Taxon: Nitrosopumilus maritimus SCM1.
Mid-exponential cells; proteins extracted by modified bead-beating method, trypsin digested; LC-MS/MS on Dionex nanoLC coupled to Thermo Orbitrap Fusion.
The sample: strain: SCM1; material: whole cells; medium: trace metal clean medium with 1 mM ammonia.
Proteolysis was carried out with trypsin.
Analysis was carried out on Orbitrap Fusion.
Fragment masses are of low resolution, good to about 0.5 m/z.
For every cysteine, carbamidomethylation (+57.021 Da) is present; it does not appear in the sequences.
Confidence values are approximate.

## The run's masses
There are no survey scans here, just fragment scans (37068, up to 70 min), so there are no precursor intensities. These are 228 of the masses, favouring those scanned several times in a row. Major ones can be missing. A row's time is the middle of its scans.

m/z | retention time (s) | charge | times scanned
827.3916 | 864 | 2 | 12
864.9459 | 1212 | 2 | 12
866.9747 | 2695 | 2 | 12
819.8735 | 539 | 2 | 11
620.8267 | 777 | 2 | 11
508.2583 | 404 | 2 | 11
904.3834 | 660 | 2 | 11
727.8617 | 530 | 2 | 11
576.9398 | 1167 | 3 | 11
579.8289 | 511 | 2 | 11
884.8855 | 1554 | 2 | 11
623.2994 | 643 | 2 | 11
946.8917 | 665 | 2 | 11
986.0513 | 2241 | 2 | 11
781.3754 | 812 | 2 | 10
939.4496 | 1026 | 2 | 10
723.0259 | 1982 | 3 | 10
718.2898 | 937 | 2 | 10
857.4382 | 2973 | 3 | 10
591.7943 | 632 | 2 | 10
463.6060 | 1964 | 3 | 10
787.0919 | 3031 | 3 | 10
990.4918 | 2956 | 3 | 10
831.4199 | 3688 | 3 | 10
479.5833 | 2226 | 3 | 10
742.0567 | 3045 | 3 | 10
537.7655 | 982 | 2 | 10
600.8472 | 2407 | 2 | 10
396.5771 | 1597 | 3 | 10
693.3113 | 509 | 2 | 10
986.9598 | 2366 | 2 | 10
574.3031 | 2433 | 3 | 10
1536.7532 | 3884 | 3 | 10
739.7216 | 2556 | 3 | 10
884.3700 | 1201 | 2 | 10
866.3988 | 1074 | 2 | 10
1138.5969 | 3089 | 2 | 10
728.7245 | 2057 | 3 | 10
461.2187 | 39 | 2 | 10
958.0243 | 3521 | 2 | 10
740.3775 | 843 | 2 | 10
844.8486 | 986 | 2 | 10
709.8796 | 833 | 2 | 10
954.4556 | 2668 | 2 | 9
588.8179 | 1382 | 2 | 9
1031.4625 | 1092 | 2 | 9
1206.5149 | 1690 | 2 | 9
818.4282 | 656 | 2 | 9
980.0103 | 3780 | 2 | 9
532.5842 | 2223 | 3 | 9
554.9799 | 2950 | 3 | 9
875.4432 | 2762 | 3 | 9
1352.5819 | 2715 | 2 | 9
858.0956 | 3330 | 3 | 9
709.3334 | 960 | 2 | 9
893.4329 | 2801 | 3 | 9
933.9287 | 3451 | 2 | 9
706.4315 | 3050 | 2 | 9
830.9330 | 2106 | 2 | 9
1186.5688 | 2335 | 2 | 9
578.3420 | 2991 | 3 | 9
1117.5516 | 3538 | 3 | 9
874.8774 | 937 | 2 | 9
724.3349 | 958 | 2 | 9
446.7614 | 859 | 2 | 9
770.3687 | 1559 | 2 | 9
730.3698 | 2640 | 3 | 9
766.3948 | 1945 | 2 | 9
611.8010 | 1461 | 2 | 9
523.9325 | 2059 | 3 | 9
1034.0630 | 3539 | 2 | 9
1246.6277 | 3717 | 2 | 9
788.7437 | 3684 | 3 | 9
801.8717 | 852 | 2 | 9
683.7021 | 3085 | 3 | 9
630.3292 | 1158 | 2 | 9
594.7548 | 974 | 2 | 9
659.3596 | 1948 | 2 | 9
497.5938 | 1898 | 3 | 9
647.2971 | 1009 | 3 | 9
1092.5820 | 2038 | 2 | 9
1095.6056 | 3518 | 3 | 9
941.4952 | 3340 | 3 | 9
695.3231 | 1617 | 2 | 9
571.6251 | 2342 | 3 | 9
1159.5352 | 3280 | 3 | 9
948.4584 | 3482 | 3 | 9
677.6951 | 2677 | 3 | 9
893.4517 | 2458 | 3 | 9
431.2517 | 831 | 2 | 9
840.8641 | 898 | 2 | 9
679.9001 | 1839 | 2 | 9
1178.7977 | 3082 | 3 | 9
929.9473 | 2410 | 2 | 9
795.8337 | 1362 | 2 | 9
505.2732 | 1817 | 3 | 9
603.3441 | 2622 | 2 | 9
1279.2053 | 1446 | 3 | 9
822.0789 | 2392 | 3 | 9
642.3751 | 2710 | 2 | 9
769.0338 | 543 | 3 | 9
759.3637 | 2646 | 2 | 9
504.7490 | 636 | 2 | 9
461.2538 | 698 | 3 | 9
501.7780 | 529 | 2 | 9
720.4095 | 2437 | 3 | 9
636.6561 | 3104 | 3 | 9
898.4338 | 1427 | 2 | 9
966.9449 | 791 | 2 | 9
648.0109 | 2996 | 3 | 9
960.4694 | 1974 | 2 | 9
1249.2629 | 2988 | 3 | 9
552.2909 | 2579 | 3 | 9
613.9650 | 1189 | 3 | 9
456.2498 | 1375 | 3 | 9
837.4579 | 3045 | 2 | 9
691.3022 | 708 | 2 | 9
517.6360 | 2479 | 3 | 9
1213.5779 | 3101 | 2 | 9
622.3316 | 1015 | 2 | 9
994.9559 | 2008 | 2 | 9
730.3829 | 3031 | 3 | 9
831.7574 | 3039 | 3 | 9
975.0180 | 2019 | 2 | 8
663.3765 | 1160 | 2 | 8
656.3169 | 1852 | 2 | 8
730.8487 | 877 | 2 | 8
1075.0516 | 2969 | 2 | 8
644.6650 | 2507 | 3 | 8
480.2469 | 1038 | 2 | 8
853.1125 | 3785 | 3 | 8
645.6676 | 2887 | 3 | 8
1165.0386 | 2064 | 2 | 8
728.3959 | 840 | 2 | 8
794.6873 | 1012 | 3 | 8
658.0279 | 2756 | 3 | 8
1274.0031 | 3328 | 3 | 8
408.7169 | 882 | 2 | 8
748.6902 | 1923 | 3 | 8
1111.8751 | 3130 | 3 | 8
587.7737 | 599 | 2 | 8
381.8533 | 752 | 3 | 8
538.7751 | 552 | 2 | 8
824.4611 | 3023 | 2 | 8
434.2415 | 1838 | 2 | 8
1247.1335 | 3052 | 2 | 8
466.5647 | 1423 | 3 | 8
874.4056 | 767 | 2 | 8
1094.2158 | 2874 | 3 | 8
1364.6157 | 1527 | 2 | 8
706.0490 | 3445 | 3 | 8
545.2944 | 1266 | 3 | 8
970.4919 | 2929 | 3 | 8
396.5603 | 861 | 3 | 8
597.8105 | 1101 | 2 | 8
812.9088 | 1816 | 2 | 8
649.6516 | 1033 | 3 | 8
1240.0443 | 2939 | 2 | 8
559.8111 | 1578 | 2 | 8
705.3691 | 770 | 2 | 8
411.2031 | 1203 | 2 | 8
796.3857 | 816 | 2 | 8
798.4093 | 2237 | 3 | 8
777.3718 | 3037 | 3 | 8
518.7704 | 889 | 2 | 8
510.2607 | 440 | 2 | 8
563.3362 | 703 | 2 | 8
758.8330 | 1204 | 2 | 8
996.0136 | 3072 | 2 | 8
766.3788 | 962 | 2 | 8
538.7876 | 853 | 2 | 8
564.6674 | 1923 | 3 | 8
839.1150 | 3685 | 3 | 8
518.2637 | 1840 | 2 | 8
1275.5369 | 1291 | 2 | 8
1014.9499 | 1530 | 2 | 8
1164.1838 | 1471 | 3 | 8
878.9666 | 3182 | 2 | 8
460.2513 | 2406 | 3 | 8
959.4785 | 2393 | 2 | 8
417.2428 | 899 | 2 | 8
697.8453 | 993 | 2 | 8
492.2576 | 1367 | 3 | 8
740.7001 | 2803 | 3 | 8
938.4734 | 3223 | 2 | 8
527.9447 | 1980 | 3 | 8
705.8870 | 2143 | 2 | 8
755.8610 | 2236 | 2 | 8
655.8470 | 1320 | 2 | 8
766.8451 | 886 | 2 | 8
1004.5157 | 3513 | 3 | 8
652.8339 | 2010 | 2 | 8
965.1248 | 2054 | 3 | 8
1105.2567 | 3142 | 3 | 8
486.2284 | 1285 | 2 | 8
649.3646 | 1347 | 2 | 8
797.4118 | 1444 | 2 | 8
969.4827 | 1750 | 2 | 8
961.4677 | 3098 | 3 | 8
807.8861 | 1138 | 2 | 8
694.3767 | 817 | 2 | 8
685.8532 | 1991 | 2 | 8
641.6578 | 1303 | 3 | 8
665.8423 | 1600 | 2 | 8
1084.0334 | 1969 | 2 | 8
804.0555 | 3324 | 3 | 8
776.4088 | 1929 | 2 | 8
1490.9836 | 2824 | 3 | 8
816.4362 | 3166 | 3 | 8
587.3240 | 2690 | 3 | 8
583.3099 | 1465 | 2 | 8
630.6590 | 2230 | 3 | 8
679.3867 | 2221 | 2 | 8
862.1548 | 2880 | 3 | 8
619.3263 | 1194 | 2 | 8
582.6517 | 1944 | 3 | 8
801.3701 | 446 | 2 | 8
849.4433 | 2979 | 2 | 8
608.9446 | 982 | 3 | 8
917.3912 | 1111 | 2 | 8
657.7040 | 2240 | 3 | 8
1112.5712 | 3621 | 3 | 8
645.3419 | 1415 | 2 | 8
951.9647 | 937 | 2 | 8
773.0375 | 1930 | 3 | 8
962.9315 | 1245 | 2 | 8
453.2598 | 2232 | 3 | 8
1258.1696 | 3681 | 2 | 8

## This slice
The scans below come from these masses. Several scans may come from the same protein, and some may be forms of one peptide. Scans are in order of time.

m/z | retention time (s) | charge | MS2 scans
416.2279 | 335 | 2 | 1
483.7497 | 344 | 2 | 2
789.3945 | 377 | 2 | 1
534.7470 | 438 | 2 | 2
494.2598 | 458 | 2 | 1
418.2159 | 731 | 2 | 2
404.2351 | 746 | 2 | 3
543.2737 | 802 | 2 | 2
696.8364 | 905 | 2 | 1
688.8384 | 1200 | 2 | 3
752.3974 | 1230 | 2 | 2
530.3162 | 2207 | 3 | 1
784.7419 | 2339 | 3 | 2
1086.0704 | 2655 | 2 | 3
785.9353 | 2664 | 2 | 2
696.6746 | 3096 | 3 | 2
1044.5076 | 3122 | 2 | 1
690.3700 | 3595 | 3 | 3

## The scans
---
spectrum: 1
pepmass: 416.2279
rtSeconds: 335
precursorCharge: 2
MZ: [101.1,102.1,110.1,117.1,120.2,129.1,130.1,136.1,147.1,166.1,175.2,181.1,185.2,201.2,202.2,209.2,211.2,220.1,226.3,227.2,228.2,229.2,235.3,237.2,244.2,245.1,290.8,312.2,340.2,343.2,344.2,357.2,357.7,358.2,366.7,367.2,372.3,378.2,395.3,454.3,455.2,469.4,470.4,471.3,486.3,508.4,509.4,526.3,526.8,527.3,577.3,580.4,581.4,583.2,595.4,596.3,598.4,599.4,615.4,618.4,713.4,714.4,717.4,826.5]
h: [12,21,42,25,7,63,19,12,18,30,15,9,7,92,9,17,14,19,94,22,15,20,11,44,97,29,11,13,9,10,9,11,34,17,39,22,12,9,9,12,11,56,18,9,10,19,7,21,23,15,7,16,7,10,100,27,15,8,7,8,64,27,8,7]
Matched peaks: {"175.2": "y(1) +R", "395.3": "y(3) +GY", "508.4": "y(4) +I", "595.4": "y(5) +S", "366.7": "y(6)^2+ +H", "237.2": "b(2) +VH", "378.2": "y(3)-NH3", "577.3": "y(5)-H2O", "209.2": "a(2)", "110.1": "immonium H", "136.1": "immonium Y", "509.4": "y(4) isotope", "596.3": "y(5) isotope"}
Proposed peptide: VHSIGYR (99%)
From: GINS subunit domain-containing protein (Nmar_0241, A9A309)

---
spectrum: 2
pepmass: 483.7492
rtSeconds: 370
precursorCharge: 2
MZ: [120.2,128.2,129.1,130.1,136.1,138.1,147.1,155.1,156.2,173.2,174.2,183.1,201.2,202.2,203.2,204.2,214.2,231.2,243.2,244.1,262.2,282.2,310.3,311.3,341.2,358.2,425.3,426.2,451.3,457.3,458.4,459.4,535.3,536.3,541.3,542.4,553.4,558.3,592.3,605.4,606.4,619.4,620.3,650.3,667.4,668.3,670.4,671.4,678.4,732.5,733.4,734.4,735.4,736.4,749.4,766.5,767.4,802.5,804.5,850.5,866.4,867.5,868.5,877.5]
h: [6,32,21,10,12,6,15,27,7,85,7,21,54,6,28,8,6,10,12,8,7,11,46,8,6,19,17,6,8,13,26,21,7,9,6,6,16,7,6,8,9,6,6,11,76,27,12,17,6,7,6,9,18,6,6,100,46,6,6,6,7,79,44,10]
Matched peaks: {"147.1": "y(1) +K", "310.3": "y(2) +Y", "425.3": "y(3) +D", "553.4": "y(4) +Q", "667.4": "y(5) +N", "766.5": "y(6) +V", "867.5": "y(7) +T", "201.2": "b(2) +VT", "542.4": "b(5) +VNQ", "535.3": "y(4)-H2O", "536.3": "y(4)-NH3", "650.3": "y(5)-NH3", "749.4": "y(6)-NH3", "850.5": "y(7)-NH3", "183.1": "b(2)-H2O", "282.2": "b(3)-H2O", "802.5": "b(7)-H2O", "173.2": "a(2)", "136.1": "immonium Y", "426.2": "y(3) isotope", "668.3": "y(5) isotope", "767.4": "y(6) isotope", "868.5": "y(7) isotope"}
Proposed peptide: VTVNQDYK (99%)
From: GINS subunit domain-containing protein (Nmar_0241, A9A309)

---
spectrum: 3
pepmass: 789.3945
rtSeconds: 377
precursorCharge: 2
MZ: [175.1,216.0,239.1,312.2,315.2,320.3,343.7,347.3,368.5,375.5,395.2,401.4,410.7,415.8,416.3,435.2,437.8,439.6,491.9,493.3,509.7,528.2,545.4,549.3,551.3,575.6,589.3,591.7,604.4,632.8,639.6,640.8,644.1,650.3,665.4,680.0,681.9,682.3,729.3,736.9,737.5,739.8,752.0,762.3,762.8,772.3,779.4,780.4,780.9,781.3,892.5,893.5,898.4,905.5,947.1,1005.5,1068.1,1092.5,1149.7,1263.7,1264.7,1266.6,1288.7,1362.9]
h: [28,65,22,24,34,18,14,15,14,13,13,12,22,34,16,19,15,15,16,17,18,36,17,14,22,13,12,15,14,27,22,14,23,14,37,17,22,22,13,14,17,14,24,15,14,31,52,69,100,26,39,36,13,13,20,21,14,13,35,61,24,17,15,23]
Matched peaks: {"175.1": "y(1) +R", "312.2": "y(2) +H", "528.2": "y(4) +SE", "665.4": "y(5) +H", "779.4": "y(6) +N", "892.5": "y(7) +I", "1005.5": "y(8) +L", "1092.5": "y(9) +S", "1149.7": "y(10) +G", "575.6": "y(10)^2+", "1263.7": "y(11) +N", "1362.9": "y(12) +V", "681.9": "y(12)^2+", "216.0": "b(2) +SQ", "315.2": "b(3) +V", "1266.6": "b(12)", "545.4": "a(6)", "780.9": "precursor-H2O^2+", "1264.7": "y(11) isotope"}
Proposed peptide: SQVNGSLINHSEHR (99%)
From: Triosephosphate isomerase (tpiA, A9A2D5)

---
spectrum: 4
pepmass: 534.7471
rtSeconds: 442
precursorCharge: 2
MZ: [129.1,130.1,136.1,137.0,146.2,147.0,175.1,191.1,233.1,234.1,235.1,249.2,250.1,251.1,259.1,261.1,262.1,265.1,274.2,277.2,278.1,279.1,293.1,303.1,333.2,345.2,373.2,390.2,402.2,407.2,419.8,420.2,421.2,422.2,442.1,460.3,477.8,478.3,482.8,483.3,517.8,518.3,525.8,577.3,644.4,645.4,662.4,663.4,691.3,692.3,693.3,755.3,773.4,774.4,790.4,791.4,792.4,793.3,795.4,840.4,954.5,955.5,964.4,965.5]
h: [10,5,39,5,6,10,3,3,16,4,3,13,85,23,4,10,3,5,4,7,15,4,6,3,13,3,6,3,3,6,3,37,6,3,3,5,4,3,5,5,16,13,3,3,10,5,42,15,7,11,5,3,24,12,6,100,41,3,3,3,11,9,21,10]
Matched peaks: {"147.0": "y(1) +K", "333.2": "y(3) +GE", "420.2": "y(4) +S", "662.4": "y(6) +EI", "791.4": "y(7) +E", "954.5": "y(8) +Y", "477.8": "y(8)^2+", "278.1": "b(2) +NY", "407.2": "b(3) +E", "793.3": "b(7)", "129.1": "y(1)-H2O", "402.2": "y(4)-H2O", "644.4": "y(6)-H2O", "773.4": "y(7)-H2O", "261.1": "b(2)-NH3", "390.2": "b(3)-NH3", "518.3": "b(4)-H2O", "250.1": "a(2)", "525.8": "precursor-H2O^2+", "136.1": "immonium Y", "421.2": "y(4) isotope", "663.4": "y(6) isotope", "792.4": "y(7) isotope"}
Proposed peptide: NYEEISGEK (99%)
From: Triosephosphate isomerase (tpiA, A9A2D5)

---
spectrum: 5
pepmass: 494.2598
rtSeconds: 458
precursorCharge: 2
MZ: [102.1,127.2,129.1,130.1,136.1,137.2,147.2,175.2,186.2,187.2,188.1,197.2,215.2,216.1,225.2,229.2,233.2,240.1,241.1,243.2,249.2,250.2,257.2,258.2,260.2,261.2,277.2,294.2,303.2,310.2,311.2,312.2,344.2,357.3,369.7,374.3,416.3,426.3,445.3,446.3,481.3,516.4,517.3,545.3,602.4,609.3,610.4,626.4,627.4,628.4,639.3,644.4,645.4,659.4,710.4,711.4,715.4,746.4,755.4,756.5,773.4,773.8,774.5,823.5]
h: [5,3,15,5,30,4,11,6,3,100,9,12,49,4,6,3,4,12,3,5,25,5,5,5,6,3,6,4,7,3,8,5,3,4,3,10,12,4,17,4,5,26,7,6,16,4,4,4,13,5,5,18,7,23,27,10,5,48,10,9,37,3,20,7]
Matched peaks: {"147.2": "y(1) +K", "260.2": "y(2) +I", "374.3": "y(3) +N", "445.3": "y(4) +A", "516.4": "y(5) +A", "644.4": "y(6) +Q", "773.4": "y(7) +E", "215.2": "b(2) +DV", "344.2": "b(3) +E", "129.1": "y(1)-H2O", "243.2": "y(2)-NH3", "357.3": "y(3)-NH3", "626.4": "y(6)-H2O", "627.4": "y(6)-NH3", "755.4": "y(7)-H2O", "197.2": "b(2)-H2O", "710.4": "b(7)-H2O", "823.5": "b(8)-H2O", "187.2": "a(2)", "446.3": "y(4) isotope", "517.3": "y(5) isotope", "628.4": "y(6)-NH3 isotope", "645.4": "y(6) isotope"}
Proposed peptide: DVEQAANIK (99%)
From: Transcription initiation factor IIB (tfb, A9A511)

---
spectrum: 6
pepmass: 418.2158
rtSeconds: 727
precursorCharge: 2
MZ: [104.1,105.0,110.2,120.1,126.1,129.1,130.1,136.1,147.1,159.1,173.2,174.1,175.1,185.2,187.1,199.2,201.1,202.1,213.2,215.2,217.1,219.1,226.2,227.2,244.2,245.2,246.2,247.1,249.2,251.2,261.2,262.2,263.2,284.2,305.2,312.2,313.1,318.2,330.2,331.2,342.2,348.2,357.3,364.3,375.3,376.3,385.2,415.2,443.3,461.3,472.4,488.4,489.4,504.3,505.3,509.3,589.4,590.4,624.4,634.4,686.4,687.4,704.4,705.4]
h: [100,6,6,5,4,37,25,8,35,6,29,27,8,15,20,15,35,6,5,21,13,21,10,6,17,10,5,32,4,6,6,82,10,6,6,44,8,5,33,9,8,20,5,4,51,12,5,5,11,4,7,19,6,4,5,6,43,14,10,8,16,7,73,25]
Matched peaks: {"147.1": "y(1) +K", "262.2": "y(2) +D", "375.3": "y(3) +I", "488.4": "y(4) +L", "589.4": "y(5) +T", "704.4": "y(6) +D", "247.1": "b(2) +MD", "348.2": "b(3) +T", "461.3": "b(4) +L", "129.1": "y(1)-H2O", "244.2": "y(2)-H2O", "357.3": "y(3)-H2O", "686.4": "y(6)-H2O", "330.2": "b(3)-H2O", "443.3": "b(4)-H2O", "219.1": "a(2)", "376.3": "y(3) isotope", "489.4": "y(4) isotope", "590.4": "y(5) isotope", "705.4": "y(6) isotope"}
Proposed peptide: MDTLIDK (99%)
From: Uncharacterized protein (Nmar_0373, A9A570)

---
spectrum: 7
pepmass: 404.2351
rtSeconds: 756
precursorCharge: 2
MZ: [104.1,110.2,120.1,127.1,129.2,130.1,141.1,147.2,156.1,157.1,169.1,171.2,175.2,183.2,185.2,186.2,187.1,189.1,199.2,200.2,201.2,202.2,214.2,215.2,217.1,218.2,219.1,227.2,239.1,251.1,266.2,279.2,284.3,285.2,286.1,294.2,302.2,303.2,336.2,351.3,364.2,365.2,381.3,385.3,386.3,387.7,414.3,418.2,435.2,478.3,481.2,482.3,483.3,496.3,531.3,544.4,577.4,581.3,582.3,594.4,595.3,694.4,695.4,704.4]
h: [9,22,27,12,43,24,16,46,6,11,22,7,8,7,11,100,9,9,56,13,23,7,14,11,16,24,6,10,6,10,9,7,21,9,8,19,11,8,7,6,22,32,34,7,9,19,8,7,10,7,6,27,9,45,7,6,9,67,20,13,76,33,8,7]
Matched peaks: {"147.2": "y(1) +K", "218.2": "y(2) +A", "365.2": "y(3) +F", "581.3": "y(5) +SE", "694.4": "y(6) +I", "227.2": "b(2) +II", "129.2": "y(1)-H2O", "201.2": "y(2)-NH3", "199.2": "a(2)", "120.1": "immonium F", "582.3": "y(5) isotope", "695.4": "y(6) isotope"}
Proposed peptide: IISEFAK (90%); LLFDTAK (5%)
From: Triosephosphate isomerase (tpiA, A9A2D5)

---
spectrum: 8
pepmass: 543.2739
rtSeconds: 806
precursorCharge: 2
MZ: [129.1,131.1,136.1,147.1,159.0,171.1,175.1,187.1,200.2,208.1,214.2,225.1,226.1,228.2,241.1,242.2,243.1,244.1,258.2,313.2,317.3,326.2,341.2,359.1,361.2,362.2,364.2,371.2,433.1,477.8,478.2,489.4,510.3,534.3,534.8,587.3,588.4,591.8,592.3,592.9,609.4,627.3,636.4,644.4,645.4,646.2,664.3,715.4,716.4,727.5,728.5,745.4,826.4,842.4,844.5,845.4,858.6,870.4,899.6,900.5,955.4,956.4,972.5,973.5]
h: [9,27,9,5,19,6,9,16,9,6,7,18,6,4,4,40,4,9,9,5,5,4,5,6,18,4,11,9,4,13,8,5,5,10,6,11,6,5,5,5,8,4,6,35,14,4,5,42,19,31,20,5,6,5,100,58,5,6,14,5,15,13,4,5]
Matched peaks: {"175.1": "y(1) +R", "361.2": "y(2) +W", "587.3": "y(4) +PE", "644.4": "y(5) +G", "715.4": "y(6) +A", "844.5": "y(7) +E", "972.5": "y(8) +Q", "242.2": "b(2) +LQ", "371.2": "b(3) +E", "627.3": "y(5)-NH3", "826.4": "y(7)-H2O", "955.4": "y(8)-NH3", "477.8": "y(8)-H2O^2+", "225.1": "b(2)-NH3", "214.2": "a(2)", "534.3": "precursor-H2O^2+", "159.0": "immonium W", "362.2": "y(2) isotope", "588.4": "y(4) isotope", "645.4": "y(5) isotope", "716.4": "y(6) isotope", "845.4": "y(7) isotope"}
Proposed peptide: LQEAGPEWR (99%)
From: Transcription initiation factor IIB (tfb, A9A511)

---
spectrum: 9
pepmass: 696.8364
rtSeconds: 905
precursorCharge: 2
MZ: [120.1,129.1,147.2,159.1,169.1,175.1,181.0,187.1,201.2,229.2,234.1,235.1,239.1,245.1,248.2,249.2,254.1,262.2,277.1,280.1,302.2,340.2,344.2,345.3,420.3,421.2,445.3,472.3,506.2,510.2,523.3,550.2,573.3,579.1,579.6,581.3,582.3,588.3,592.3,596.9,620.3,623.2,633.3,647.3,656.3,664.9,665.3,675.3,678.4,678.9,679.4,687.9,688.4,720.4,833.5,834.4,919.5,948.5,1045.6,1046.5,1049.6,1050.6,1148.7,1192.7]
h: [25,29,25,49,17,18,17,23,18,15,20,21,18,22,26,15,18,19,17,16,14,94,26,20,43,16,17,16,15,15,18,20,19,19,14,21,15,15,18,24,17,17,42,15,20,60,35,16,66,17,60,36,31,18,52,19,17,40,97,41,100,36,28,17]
Matched peaks: {"175.1": "y(1) +R", "345.3": "y(3) +VA", "633.3": "y(5) +QC", "833.5": "y(7) +SI", "948.5": "y(8) +D", "1049.6": "y(9) +T", "1148.7": "y(10) +V", "245.1": "b(2) +M(ox)P", "344.2": "b(3) +V", "445.3": "b(4) +T", "647.3": "b(6) +DS", "229.2": "y(2)-NH3", "120.1": "a(1)", "687.9": "precursor-H2O^2+", "834.4": "y(7) isotope", "1050.6": "y(9) isotope"}
Proposed peptide: M(ox)PVTDSIQCVAR (99%)
From: Transcription initiation factor IIB (tfb, A9A511)

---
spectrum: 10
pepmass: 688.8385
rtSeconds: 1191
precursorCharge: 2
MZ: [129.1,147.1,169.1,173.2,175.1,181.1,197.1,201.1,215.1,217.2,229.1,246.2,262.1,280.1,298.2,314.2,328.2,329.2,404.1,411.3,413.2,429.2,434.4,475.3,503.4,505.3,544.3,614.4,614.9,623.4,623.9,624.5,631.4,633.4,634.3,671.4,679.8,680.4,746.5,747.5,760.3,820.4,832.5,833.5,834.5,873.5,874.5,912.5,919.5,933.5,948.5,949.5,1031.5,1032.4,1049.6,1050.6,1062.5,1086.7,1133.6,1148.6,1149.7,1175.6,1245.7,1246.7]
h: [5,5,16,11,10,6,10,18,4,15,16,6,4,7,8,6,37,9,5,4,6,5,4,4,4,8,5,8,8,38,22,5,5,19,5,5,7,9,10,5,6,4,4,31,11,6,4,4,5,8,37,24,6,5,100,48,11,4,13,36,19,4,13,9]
Against scan 9, the neutral mass is about 16.00 Da lighter. Shared peaks include scan 9's y(1), y(5), y(7), y(8), y(9) and y(10). Shifted by that mass: that scan's b(2) to 229.1, b(3) to 328.2, b(4) to 429.2, b(6) to 631.4.
Matched peaks: {"175.1": "y(1) +R", "246.2": "y(2) +A", "505.3": "y(4) +CV", "633.4": "y(5) +Q", "746.5": "y(6) +I", "833.5": "y(7) +S", "948.5": "y(8) +D", "1049.6": "y(9) +T", "1148.6": "y(10) +V", "1245.7": "y(11) +P", "623.4": "y(11)^2+", "229.1": "b(2) +MP", "328.2": "b(3) +V", "429.2": "b(4) +T", "544.3": "b(5) +D", "631.4": "b(6) +S", "1031.5": "y(9)-H2O", "411.3": "b(4)-H2O", "201.1": "a(2)", "634.3": "y(5) isotope", "747.5": "y(6) isotope", "834.5": "y(7) isotope", "949.5": "y(8) isotope", "1050.6": "y(9) isotope", "1149.7": "y(10) isotope", "1246.7": "y(11) isotope"}
Proposed peptide: MPVTDSIQCVAR (99%)
From: Transcription initiation factor IIB (tfb, A9A511)

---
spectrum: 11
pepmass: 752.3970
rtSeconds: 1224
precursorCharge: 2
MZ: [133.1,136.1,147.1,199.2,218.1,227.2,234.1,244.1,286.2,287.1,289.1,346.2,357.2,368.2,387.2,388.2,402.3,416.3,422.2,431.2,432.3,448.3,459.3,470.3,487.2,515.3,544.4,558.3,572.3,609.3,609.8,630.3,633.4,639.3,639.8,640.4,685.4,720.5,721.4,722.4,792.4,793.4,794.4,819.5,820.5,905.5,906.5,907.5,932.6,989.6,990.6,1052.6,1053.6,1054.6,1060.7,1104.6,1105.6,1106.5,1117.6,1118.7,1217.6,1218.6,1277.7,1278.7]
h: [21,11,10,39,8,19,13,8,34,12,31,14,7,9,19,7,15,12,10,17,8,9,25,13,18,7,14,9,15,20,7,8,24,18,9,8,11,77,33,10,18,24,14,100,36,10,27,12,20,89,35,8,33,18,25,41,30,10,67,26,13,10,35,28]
Matched peaks: {"147.1": "y(1) +K", "234.1": "y(2) +S", "448.3": "y(4) +DV", "633.4": "y(6) +GQ", "720.5": "y(7) +S", "819.5": "y(8) +V", "932.6": "y(9) +I", "989.6": "y(10) +G", "1060.7": "y(11) +A", "1117.6": "y(12) +G", "1277.7": "y(13) +C", "639.3": "y(13)^2+", "227.2": "b(2) +LL", "387.2": "b(3) +C", "515.3": "b(5) +GA", "572.3": "b(6) +G", "685.4": "b(7) +I", "431.2": "y(4)-NH3", "199.2": "a(2)", "416.3": "a(4)", "544.4": "a(6)", "388.2": "b(3) isotope", "721.4": "y(7) isotope", "820.5": "y(8) isotope", "990.6": "y(10) isotope", "1118.7": "y(12) isotope", "1278.7": "y(13) isotope"}
Proposed peptide: LLCGAGIVSGQDVSK (99%)
From: Triosephosphate isomerase (tpiA, A9A2D5)

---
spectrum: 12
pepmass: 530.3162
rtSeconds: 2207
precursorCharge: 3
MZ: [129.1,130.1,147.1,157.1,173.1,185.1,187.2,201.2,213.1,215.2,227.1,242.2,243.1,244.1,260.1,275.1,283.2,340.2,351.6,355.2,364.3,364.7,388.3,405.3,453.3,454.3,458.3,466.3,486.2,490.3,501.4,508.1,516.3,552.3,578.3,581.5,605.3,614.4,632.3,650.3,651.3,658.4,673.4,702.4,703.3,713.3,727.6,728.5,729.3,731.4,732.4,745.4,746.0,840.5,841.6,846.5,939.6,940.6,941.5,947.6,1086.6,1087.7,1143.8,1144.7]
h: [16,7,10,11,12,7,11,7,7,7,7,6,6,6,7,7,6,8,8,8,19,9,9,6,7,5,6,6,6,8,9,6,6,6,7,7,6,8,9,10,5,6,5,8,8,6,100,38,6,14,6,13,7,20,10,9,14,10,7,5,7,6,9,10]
Matched peaks: {"147.1": "y(1) +K", "275.1": "y(2) +K", "388.3": "y(3) +L", "501.4": "y(4) +L", "727.6": "y(6) +PE", "364.3": "y(6)^2+", "840.5": "y(7) +I", "939.6": "y(8) +V", "1086.6": "y(9) +F", "1143.8": "y(10) +G", "673.4": "y(12)^2+ +TT", "745.4": "y(14)^2+ +GS", "157.1": "b(2) +VG", "173.1": "b(4)^2+ +ST", "650.3": "b(7) +TGF", "632.3": "b(7)-H2O", "731.4": "b(8)-H2O", "129.1": "a(2) or y(1)-H2O", "651.3": "b(7) isotope", "728.5": "y(6) isotope", "732.4": "b(8)-H2O isotope", "841.6": "y(7) isotope", "940.6": "y(8) isotope"}
Proposed peptide: VGSTTGFVIPELLKK (99%)
From: Triosephosphate isomerase (tpiA, A9A2D5)

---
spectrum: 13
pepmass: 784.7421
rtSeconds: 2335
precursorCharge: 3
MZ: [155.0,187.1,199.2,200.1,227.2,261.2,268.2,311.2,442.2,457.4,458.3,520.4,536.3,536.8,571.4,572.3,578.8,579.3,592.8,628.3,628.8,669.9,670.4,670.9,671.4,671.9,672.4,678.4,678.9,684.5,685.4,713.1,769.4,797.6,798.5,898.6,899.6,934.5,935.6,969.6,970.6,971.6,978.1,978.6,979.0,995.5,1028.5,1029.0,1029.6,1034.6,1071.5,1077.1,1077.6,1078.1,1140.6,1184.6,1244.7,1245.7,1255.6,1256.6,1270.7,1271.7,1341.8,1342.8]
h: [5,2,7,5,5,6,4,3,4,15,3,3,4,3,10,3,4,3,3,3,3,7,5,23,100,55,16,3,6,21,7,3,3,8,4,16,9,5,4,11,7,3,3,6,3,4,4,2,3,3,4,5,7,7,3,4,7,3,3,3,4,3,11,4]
Matched peaks: {"261.2": "y(2) +NK", "457.4": "y(4) +PV", "571.4": "y(5) +N", "684.5": "y(6) +I", "797.6": "y(7) +I", "898.6": "y(8) +T", "969.6": "y(9) +A", "934.5": "y(17)^2+", "978.1": "y(18)^2+ +S", "1028.5": "y(19)^2+ +T", "1077.1": "y(20)^2+ +P", "769.4": "b(16)-H2O^2+", "671.4": "a(8)", "458.3": "y(4) isotope", "572.3": "y(5) isotope", "685.4": "y(6) isotope", "798.5": "y(7) isotope", "899.6": "y(8) isotope", "970.6": "y(9) isotope"}
Proposed peptide: AGAPTSLTMHDMGLATIINPVNK (99%)
From: Transcription initiation factor IIB (tfb, A9A511)

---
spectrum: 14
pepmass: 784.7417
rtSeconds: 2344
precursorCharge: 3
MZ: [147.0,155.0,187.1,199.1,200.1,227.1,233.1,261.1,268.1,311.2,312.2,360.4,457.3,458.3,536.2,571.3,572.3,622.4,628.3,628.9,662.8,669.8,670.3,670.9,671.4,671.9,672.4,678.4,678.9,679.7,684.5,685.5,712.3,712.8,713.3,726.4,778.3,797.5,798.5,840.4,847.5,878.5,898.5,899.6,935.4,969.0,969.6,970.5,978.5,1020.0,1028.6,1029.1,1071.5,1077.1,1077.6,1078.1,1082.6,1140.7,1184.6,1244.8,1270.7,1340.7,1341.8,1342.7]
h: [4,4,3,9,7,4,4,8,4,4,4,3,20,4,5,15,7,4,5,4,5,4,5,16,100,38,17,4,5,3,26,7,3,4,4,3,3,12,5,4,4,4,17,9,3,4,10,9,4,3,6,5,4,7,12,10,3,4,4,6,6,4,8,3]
Same precursor as scan 13 and at about the same time. The peaks in common include scan 13's y(4), y(5), y(6), y(7), y(8), y(9), y(19)^2+ and y(20)^2+.
Matched peaks: {"147.0": "y(1) +K", "261.1": "y(2) +N", "360.4": "y(3) +V", "457.3": "y(4) +P", "571.3": "y(5) +N", "684.5": "y(6) +I", "797.5": "y(7) +I", "898.5": "y(8) +T", "969.6": "y(9) +A", "1028.6": "y(19)^2+", "1077.1": "y(20)^2+ +P", "778.3": "b(16)^2+", "671.4": "a(8)", "458.3": "y(4) isotope", "572.3": "y(5) isotope", "685.5": "y(6) isotope", "798.5": "y(7) isotope", "899.6": "y(8) isotope"}
Proposed peptide: AGAPTSLTMHDMGLATIINPVNK (99%)
From: Transcription initiation factor IIB (tfb, A9A511)

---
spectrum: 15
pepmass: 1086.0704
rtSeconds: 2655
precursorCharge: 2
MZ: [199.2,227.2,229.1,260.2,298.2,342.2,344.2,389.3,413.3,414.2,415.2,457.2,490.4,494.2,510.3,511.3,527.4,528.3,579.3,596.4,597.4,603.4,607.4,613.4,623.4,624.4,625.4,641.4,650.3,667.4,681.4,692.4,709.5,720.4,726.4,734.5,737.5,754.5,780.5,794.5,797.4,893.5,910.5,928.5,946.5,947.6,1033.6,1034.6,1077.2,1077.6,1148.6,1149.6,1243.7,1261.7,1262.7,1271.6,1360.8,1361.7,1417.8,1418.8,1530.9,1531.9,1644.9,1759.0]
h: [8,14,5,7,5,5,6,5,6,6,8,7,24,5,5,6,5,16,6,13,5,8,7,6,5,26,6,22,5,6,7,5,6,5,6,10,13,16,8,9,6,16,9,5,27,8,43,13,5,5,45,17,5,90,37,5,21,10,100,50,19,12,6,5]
Matched peaks: {"260.2": "y(2) +LK", "389.3": "y(3) +E", "490.4": "y(4) +T", "603.4": "y(5) +I", "734.5": "y(6) +M", "946.5": "y(8) +PD", "1033.6": "y(9) +S", "1148.6": "y(10) +D", "1261.7": "y(11) +L", "1360.8": "y(12) +V", "1417.8": "y(13) +G", "709.5": "y(13)^2+", "1530.9": "y(14) +L", "1644.9": "y(15) +N", "1759.0": "y(16) +N", "227.2": "b(2) +IL", "298.2": "b(3) +A", "413.3": "b(4) +D", "527.4": "b(5) +N", "641.4": "b(6) +N", "754.5": "b(7) +L", "910.5": "b(9) +GV", "1243.7": "y(11)-H2O", "510.3": "b(5)-NH3", "623.4": "b(6)-H2O", "624.4": "b(6)-NH3", "737.5": "b(7)-NH3", "794.5": "b(8)-NH3", "893.5": "b(9)-NH3", "199.2": "a(2)", "613.4": "a(6)", "726.4": "a(7)", "1077.2": "precursor-H2O^2+", "625.4": "b(6)-NH3 isotope", "947.6": "y(8) isotope", "1034.6": "y(9) isotope", "1149.6": "y(10) isotope", "1262.7": "y(11) isotope", "1361.7": "y(12) isotope", "1418.8": "y(13) isotope", "1531.9": "y(14) isotope"}
Proposed peptide: ILADNNLGVLDSPDMITELK (99%)
From: GINS subunit domain-containing protein (Nmar_0241, A9A309)

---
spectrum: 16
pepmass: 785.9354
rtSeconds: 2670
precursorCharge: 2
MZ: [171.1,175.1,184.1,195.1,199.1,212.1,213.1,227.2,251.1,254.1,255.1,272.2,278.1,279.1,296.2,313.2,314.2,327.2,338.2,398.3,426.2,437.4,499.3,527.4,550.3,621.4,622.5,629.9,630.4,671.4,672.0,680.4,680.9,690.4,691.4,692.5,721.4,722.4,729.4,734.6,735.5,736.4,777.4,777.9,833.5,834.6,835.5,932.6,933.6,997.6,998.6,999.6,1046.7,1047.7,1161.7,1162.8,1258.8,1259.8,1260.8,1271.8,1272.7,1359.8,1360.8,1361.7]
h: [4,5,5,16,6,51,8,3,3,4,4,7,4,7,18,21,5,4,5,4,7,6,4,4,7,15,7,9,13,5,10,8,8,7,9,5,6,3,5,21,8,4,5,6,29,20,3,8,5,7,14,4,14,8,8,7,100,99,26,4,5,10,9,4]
Matched peaks: {"175.1": "y(1) +R", "338.2": "y(2) +Y", "437.4": "y(3) +V", "550.3": "y(4) +L", "621.4": "y(5) +A", "734.6": "y(6) +L", "833.5": "y(7) +V", "1046.7": "y(9) +NV", "1161.7": "y(10) +D", "1258.8": "y(11) +P", "629.9": "y(11)^2+", "1359.8": "y(12) +T", "680.4": "y(12)^2+", "212.1": "b(2) +NP", "313.2": "b(3) +T", "671.4": "y(12)-H2O^2+", "195.1": "b(2)-NH3", "296.2": "b(3)-NH3", "721.4": "b(7)-NH3", "184.1": "a(2)", "622.5": "y(5) isotope", "722.4": "b(7)-NH3 isotope", "735.5": "y(6) isotope", "834.6": "y(7) isotope", "1047.7": "y(9) isotope", "1162.8": "y(10) isotope", "1259.8": "y(11) isotope", "1360.8": "y(12) isotope"}
Proposed peptide: NPTPDNVVLALVYR (99%)
From: Uncharacterized protein (Nmar_0373, A9A570)

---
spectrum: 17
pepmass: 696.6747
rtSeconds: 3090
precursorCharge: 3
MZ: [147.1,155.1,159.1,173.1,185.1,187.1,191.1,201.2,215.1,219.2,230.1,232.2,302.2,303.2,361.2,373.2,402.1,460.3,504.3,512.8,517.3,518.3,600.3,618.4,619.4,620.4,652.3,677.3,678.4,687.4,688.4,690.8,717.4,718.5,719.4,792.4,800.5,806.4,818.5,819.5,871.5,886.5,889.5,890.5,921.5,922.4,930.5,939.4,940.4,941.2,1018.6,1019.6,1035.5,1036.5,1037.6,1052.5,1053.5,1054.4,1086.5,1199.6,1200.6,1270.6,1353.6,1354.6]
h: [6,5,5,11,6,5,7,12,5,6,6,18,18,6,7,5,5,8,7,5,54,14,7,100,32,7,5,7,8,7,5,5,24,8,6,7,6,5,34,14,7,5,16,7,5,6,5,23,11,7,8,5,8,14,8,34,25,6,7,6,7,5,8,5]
Matched peaks: {"232.2": "y(2) +GR", "361.2": "y(3) +E", "460.3": "y(4) +V", "517.3": "y(5) +G", "618.4": "y(6) +T", "717.4": "y(7) +V", "818.5": "y(8) +T", "889.5": "y(9) +A", "1036.5": "y(10) +F", "230.1": "b(2) +DN", "402.1": "b(4) +GD", "677.3": "b(6) +FK", "792.4": "b(7) +D", "939.4": "b(8) +F", "1052.5": "b(9) +I", "1199.6": "b(10) +F", "1270.6": "b(11) +A", "215.1": "y(2)-NH3", "800.5": "y(8)-H2O", "871.5": "y(9)-H2O", "1018.6": "y(10)-H2O", "922.4": "b(8)-NH3", "1035.5": "b(9)-NH3", "1353.6": "b(12)-H2O", "518.3": "y(5) isotope", "619.4": "y(6) isotope", "718.5": "y(7) isotope", "819.5": "y(8) isotope", "890.5": "y(9) isotope", "940.4": "b(8) isotope", "1037.6": "y(10) isotope", "1053.5": "b(9) isotope"}
Proposed peptide: DNGDFKDFIFATVTGVEGR (99%)
From: Uncharacterized protein (Nmar_0373, A9A570)

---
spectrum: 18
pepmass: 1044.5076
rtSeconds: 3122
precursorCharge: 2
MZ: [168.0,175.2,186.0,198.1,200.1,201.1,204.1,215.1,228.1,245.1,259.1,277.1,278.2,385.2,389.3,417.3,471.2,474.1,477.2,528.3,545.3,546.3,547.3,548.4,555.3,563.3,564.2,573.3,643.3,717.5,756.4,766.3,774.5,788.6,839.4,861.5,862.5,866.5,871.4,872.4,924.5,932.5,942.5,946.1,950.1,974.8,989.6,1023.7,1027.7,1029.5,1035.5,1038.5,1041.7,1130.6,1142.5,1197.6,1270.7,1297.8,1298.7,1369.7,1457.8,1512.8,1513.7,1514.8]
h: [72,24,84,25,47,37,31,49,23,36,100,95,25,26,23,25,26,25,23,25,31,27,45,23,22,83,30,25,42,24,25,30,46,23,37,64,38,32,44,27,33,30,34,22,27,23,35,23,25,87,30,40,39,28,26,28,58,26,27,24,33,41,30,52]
Matched peaks: {"175.2": "y(1) +R", "717.5": "y(7)", "1270.7": "b(11)", "385.2": "b(4)-NH3", "259.1": "a(3)"}
Proposed peptide: DNGDFKDFIFATVTGVEGR (60%)
From: Uncharacterized protein (Nmar_0373, A9A570), if the peptide is right

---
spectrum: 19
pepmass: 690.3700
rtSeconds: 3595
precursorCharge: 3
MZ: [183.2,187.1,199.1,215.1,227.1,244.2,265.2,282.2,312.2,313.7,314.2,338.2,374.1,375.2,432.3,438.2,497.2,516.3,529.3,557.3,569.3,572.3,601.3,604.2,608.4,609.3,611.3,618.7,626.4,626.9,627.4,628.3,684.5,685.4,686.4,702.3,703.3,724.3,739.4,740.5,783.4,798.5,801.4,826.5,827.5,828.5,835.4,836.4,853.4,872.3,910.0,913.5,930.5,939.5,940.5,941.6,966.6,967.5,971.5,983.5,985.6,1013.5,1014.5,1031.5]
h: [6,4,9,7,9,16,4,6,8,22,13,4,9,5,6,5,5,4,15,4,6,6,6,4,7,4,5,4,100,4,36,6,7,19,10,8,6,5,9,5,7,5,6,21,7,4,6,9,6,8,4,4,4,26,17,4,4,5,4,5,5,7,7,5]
Matched peaks: {"432.3": "y(4)", "529.3": "y(5) +P", "265.2": "y(5)^2+", "626.4": "y(6) +P", "313.7": "y(6)^2+", "739.4": "y(7) +L", "826.5": "y(8) +S", "939.5": "y(9) +L", "930.5": "b(8)", "1031.5": "b(9) +T", "516.3": "b(9)^2+", "608.4": "y(6)-H2O", "199.1": "b(2)-H2O", "312.2": "b(3)-H2O", "685.4": "b(6)-H2O", "798.5": "b(7)-H2O", "1013.5": "b(9)-H2O", "686.4": "b(6)-H2O isotope", "740.5": "y(7) isotope", "827.5": "y(8) isotope", "940.5": "y(9) isotope"}
Proposed peptide: ESLPEFINTVLSLPPGAER (99%)
From: Uncharacterized protein (Nmar_0373, A9A570)

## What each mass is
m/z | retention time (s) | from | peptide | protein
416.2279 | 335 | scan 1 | VHSIGYR | GINS subunit domain-containing protein (A9A309)
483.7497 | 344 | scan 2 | VTVNQDYK | GINS subunit domain-containing protein (A9A309)
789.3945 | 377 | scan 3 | SQVNGSLINHSEHR | tpiA
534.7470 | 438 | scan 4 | NYEEISGEK | tpiA
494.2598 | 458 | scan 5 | DVEQAANIK | tfb
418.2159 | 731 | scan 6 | MDTLIDK | Uncharacterized protein (A9A570)
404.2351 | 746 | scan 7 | IISEFAK | tpiA
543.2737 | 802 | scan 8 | LQEAGPEWR | tfb
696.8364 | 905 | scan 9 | M(ox)PVTDSIQCVAR | tfb
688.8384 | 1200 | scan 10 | MPVTDSIQCVAR | tfb
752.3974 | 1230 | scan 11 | LLCGAGIVSGQDVSK | tpiA
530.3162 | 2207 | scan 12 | VGSTTGFVIPELLKK | tpiA
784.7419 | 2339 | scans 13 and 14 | AGAPTSLTMHDMGLATIINPVNK | tfb
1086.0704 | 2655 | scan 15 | ILADNNLGVLDSPDMITELK | GINS subunit domain-containing protein (A9A309)
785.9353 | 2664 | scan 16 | NPTPDNVVLALVYR | Uncharacterized protein (A9A570)
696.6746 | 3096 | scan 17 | DNGDFKDFIFATVTGVEGR | Uncharacterized protein (A9A570)
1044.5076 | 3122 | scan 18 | DNGDFKDFIFATVTGVEGR (uncertain) | Uncharacterized protein (A9A570), if the peptide is right
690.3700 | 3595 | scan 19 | ESLPEFINTVLSLPPGAER | Uncharacterized protein (A9A570)

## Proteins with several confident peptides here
- Scans 1, 2 and 15: 3 peptides of GINS subunit domain-containing protein (Nmar_0241, A9A309). These scans cover residues 9-15, 21-28 and 53-72 of its 172 residues.
- Scans 3, 4, 7, 11 and 12: 5 peptides of Triosephosphate isomerase (tpiA, A9A2D5). These scans cover residues 8-16, 64-92, 171-185 and 209-215 of its 218 residues.
- Scans 5, 8, 9, 10, 13 and 14: 4 peptides of Transcription initiation factor IIB (tfb, A9A511). These scans cover residues 39-47, 60-82, 182-190 and 209-220 of its 301 residues.
- Scans 6, 16, 17 and 19: 4 peptides of Uncharacterized protein (Nmar_0373, A9A570). These scans cover residues 19-37, 70-83, 117-135 and 146-152 of its 169 residues. Scan 18 may belong here too.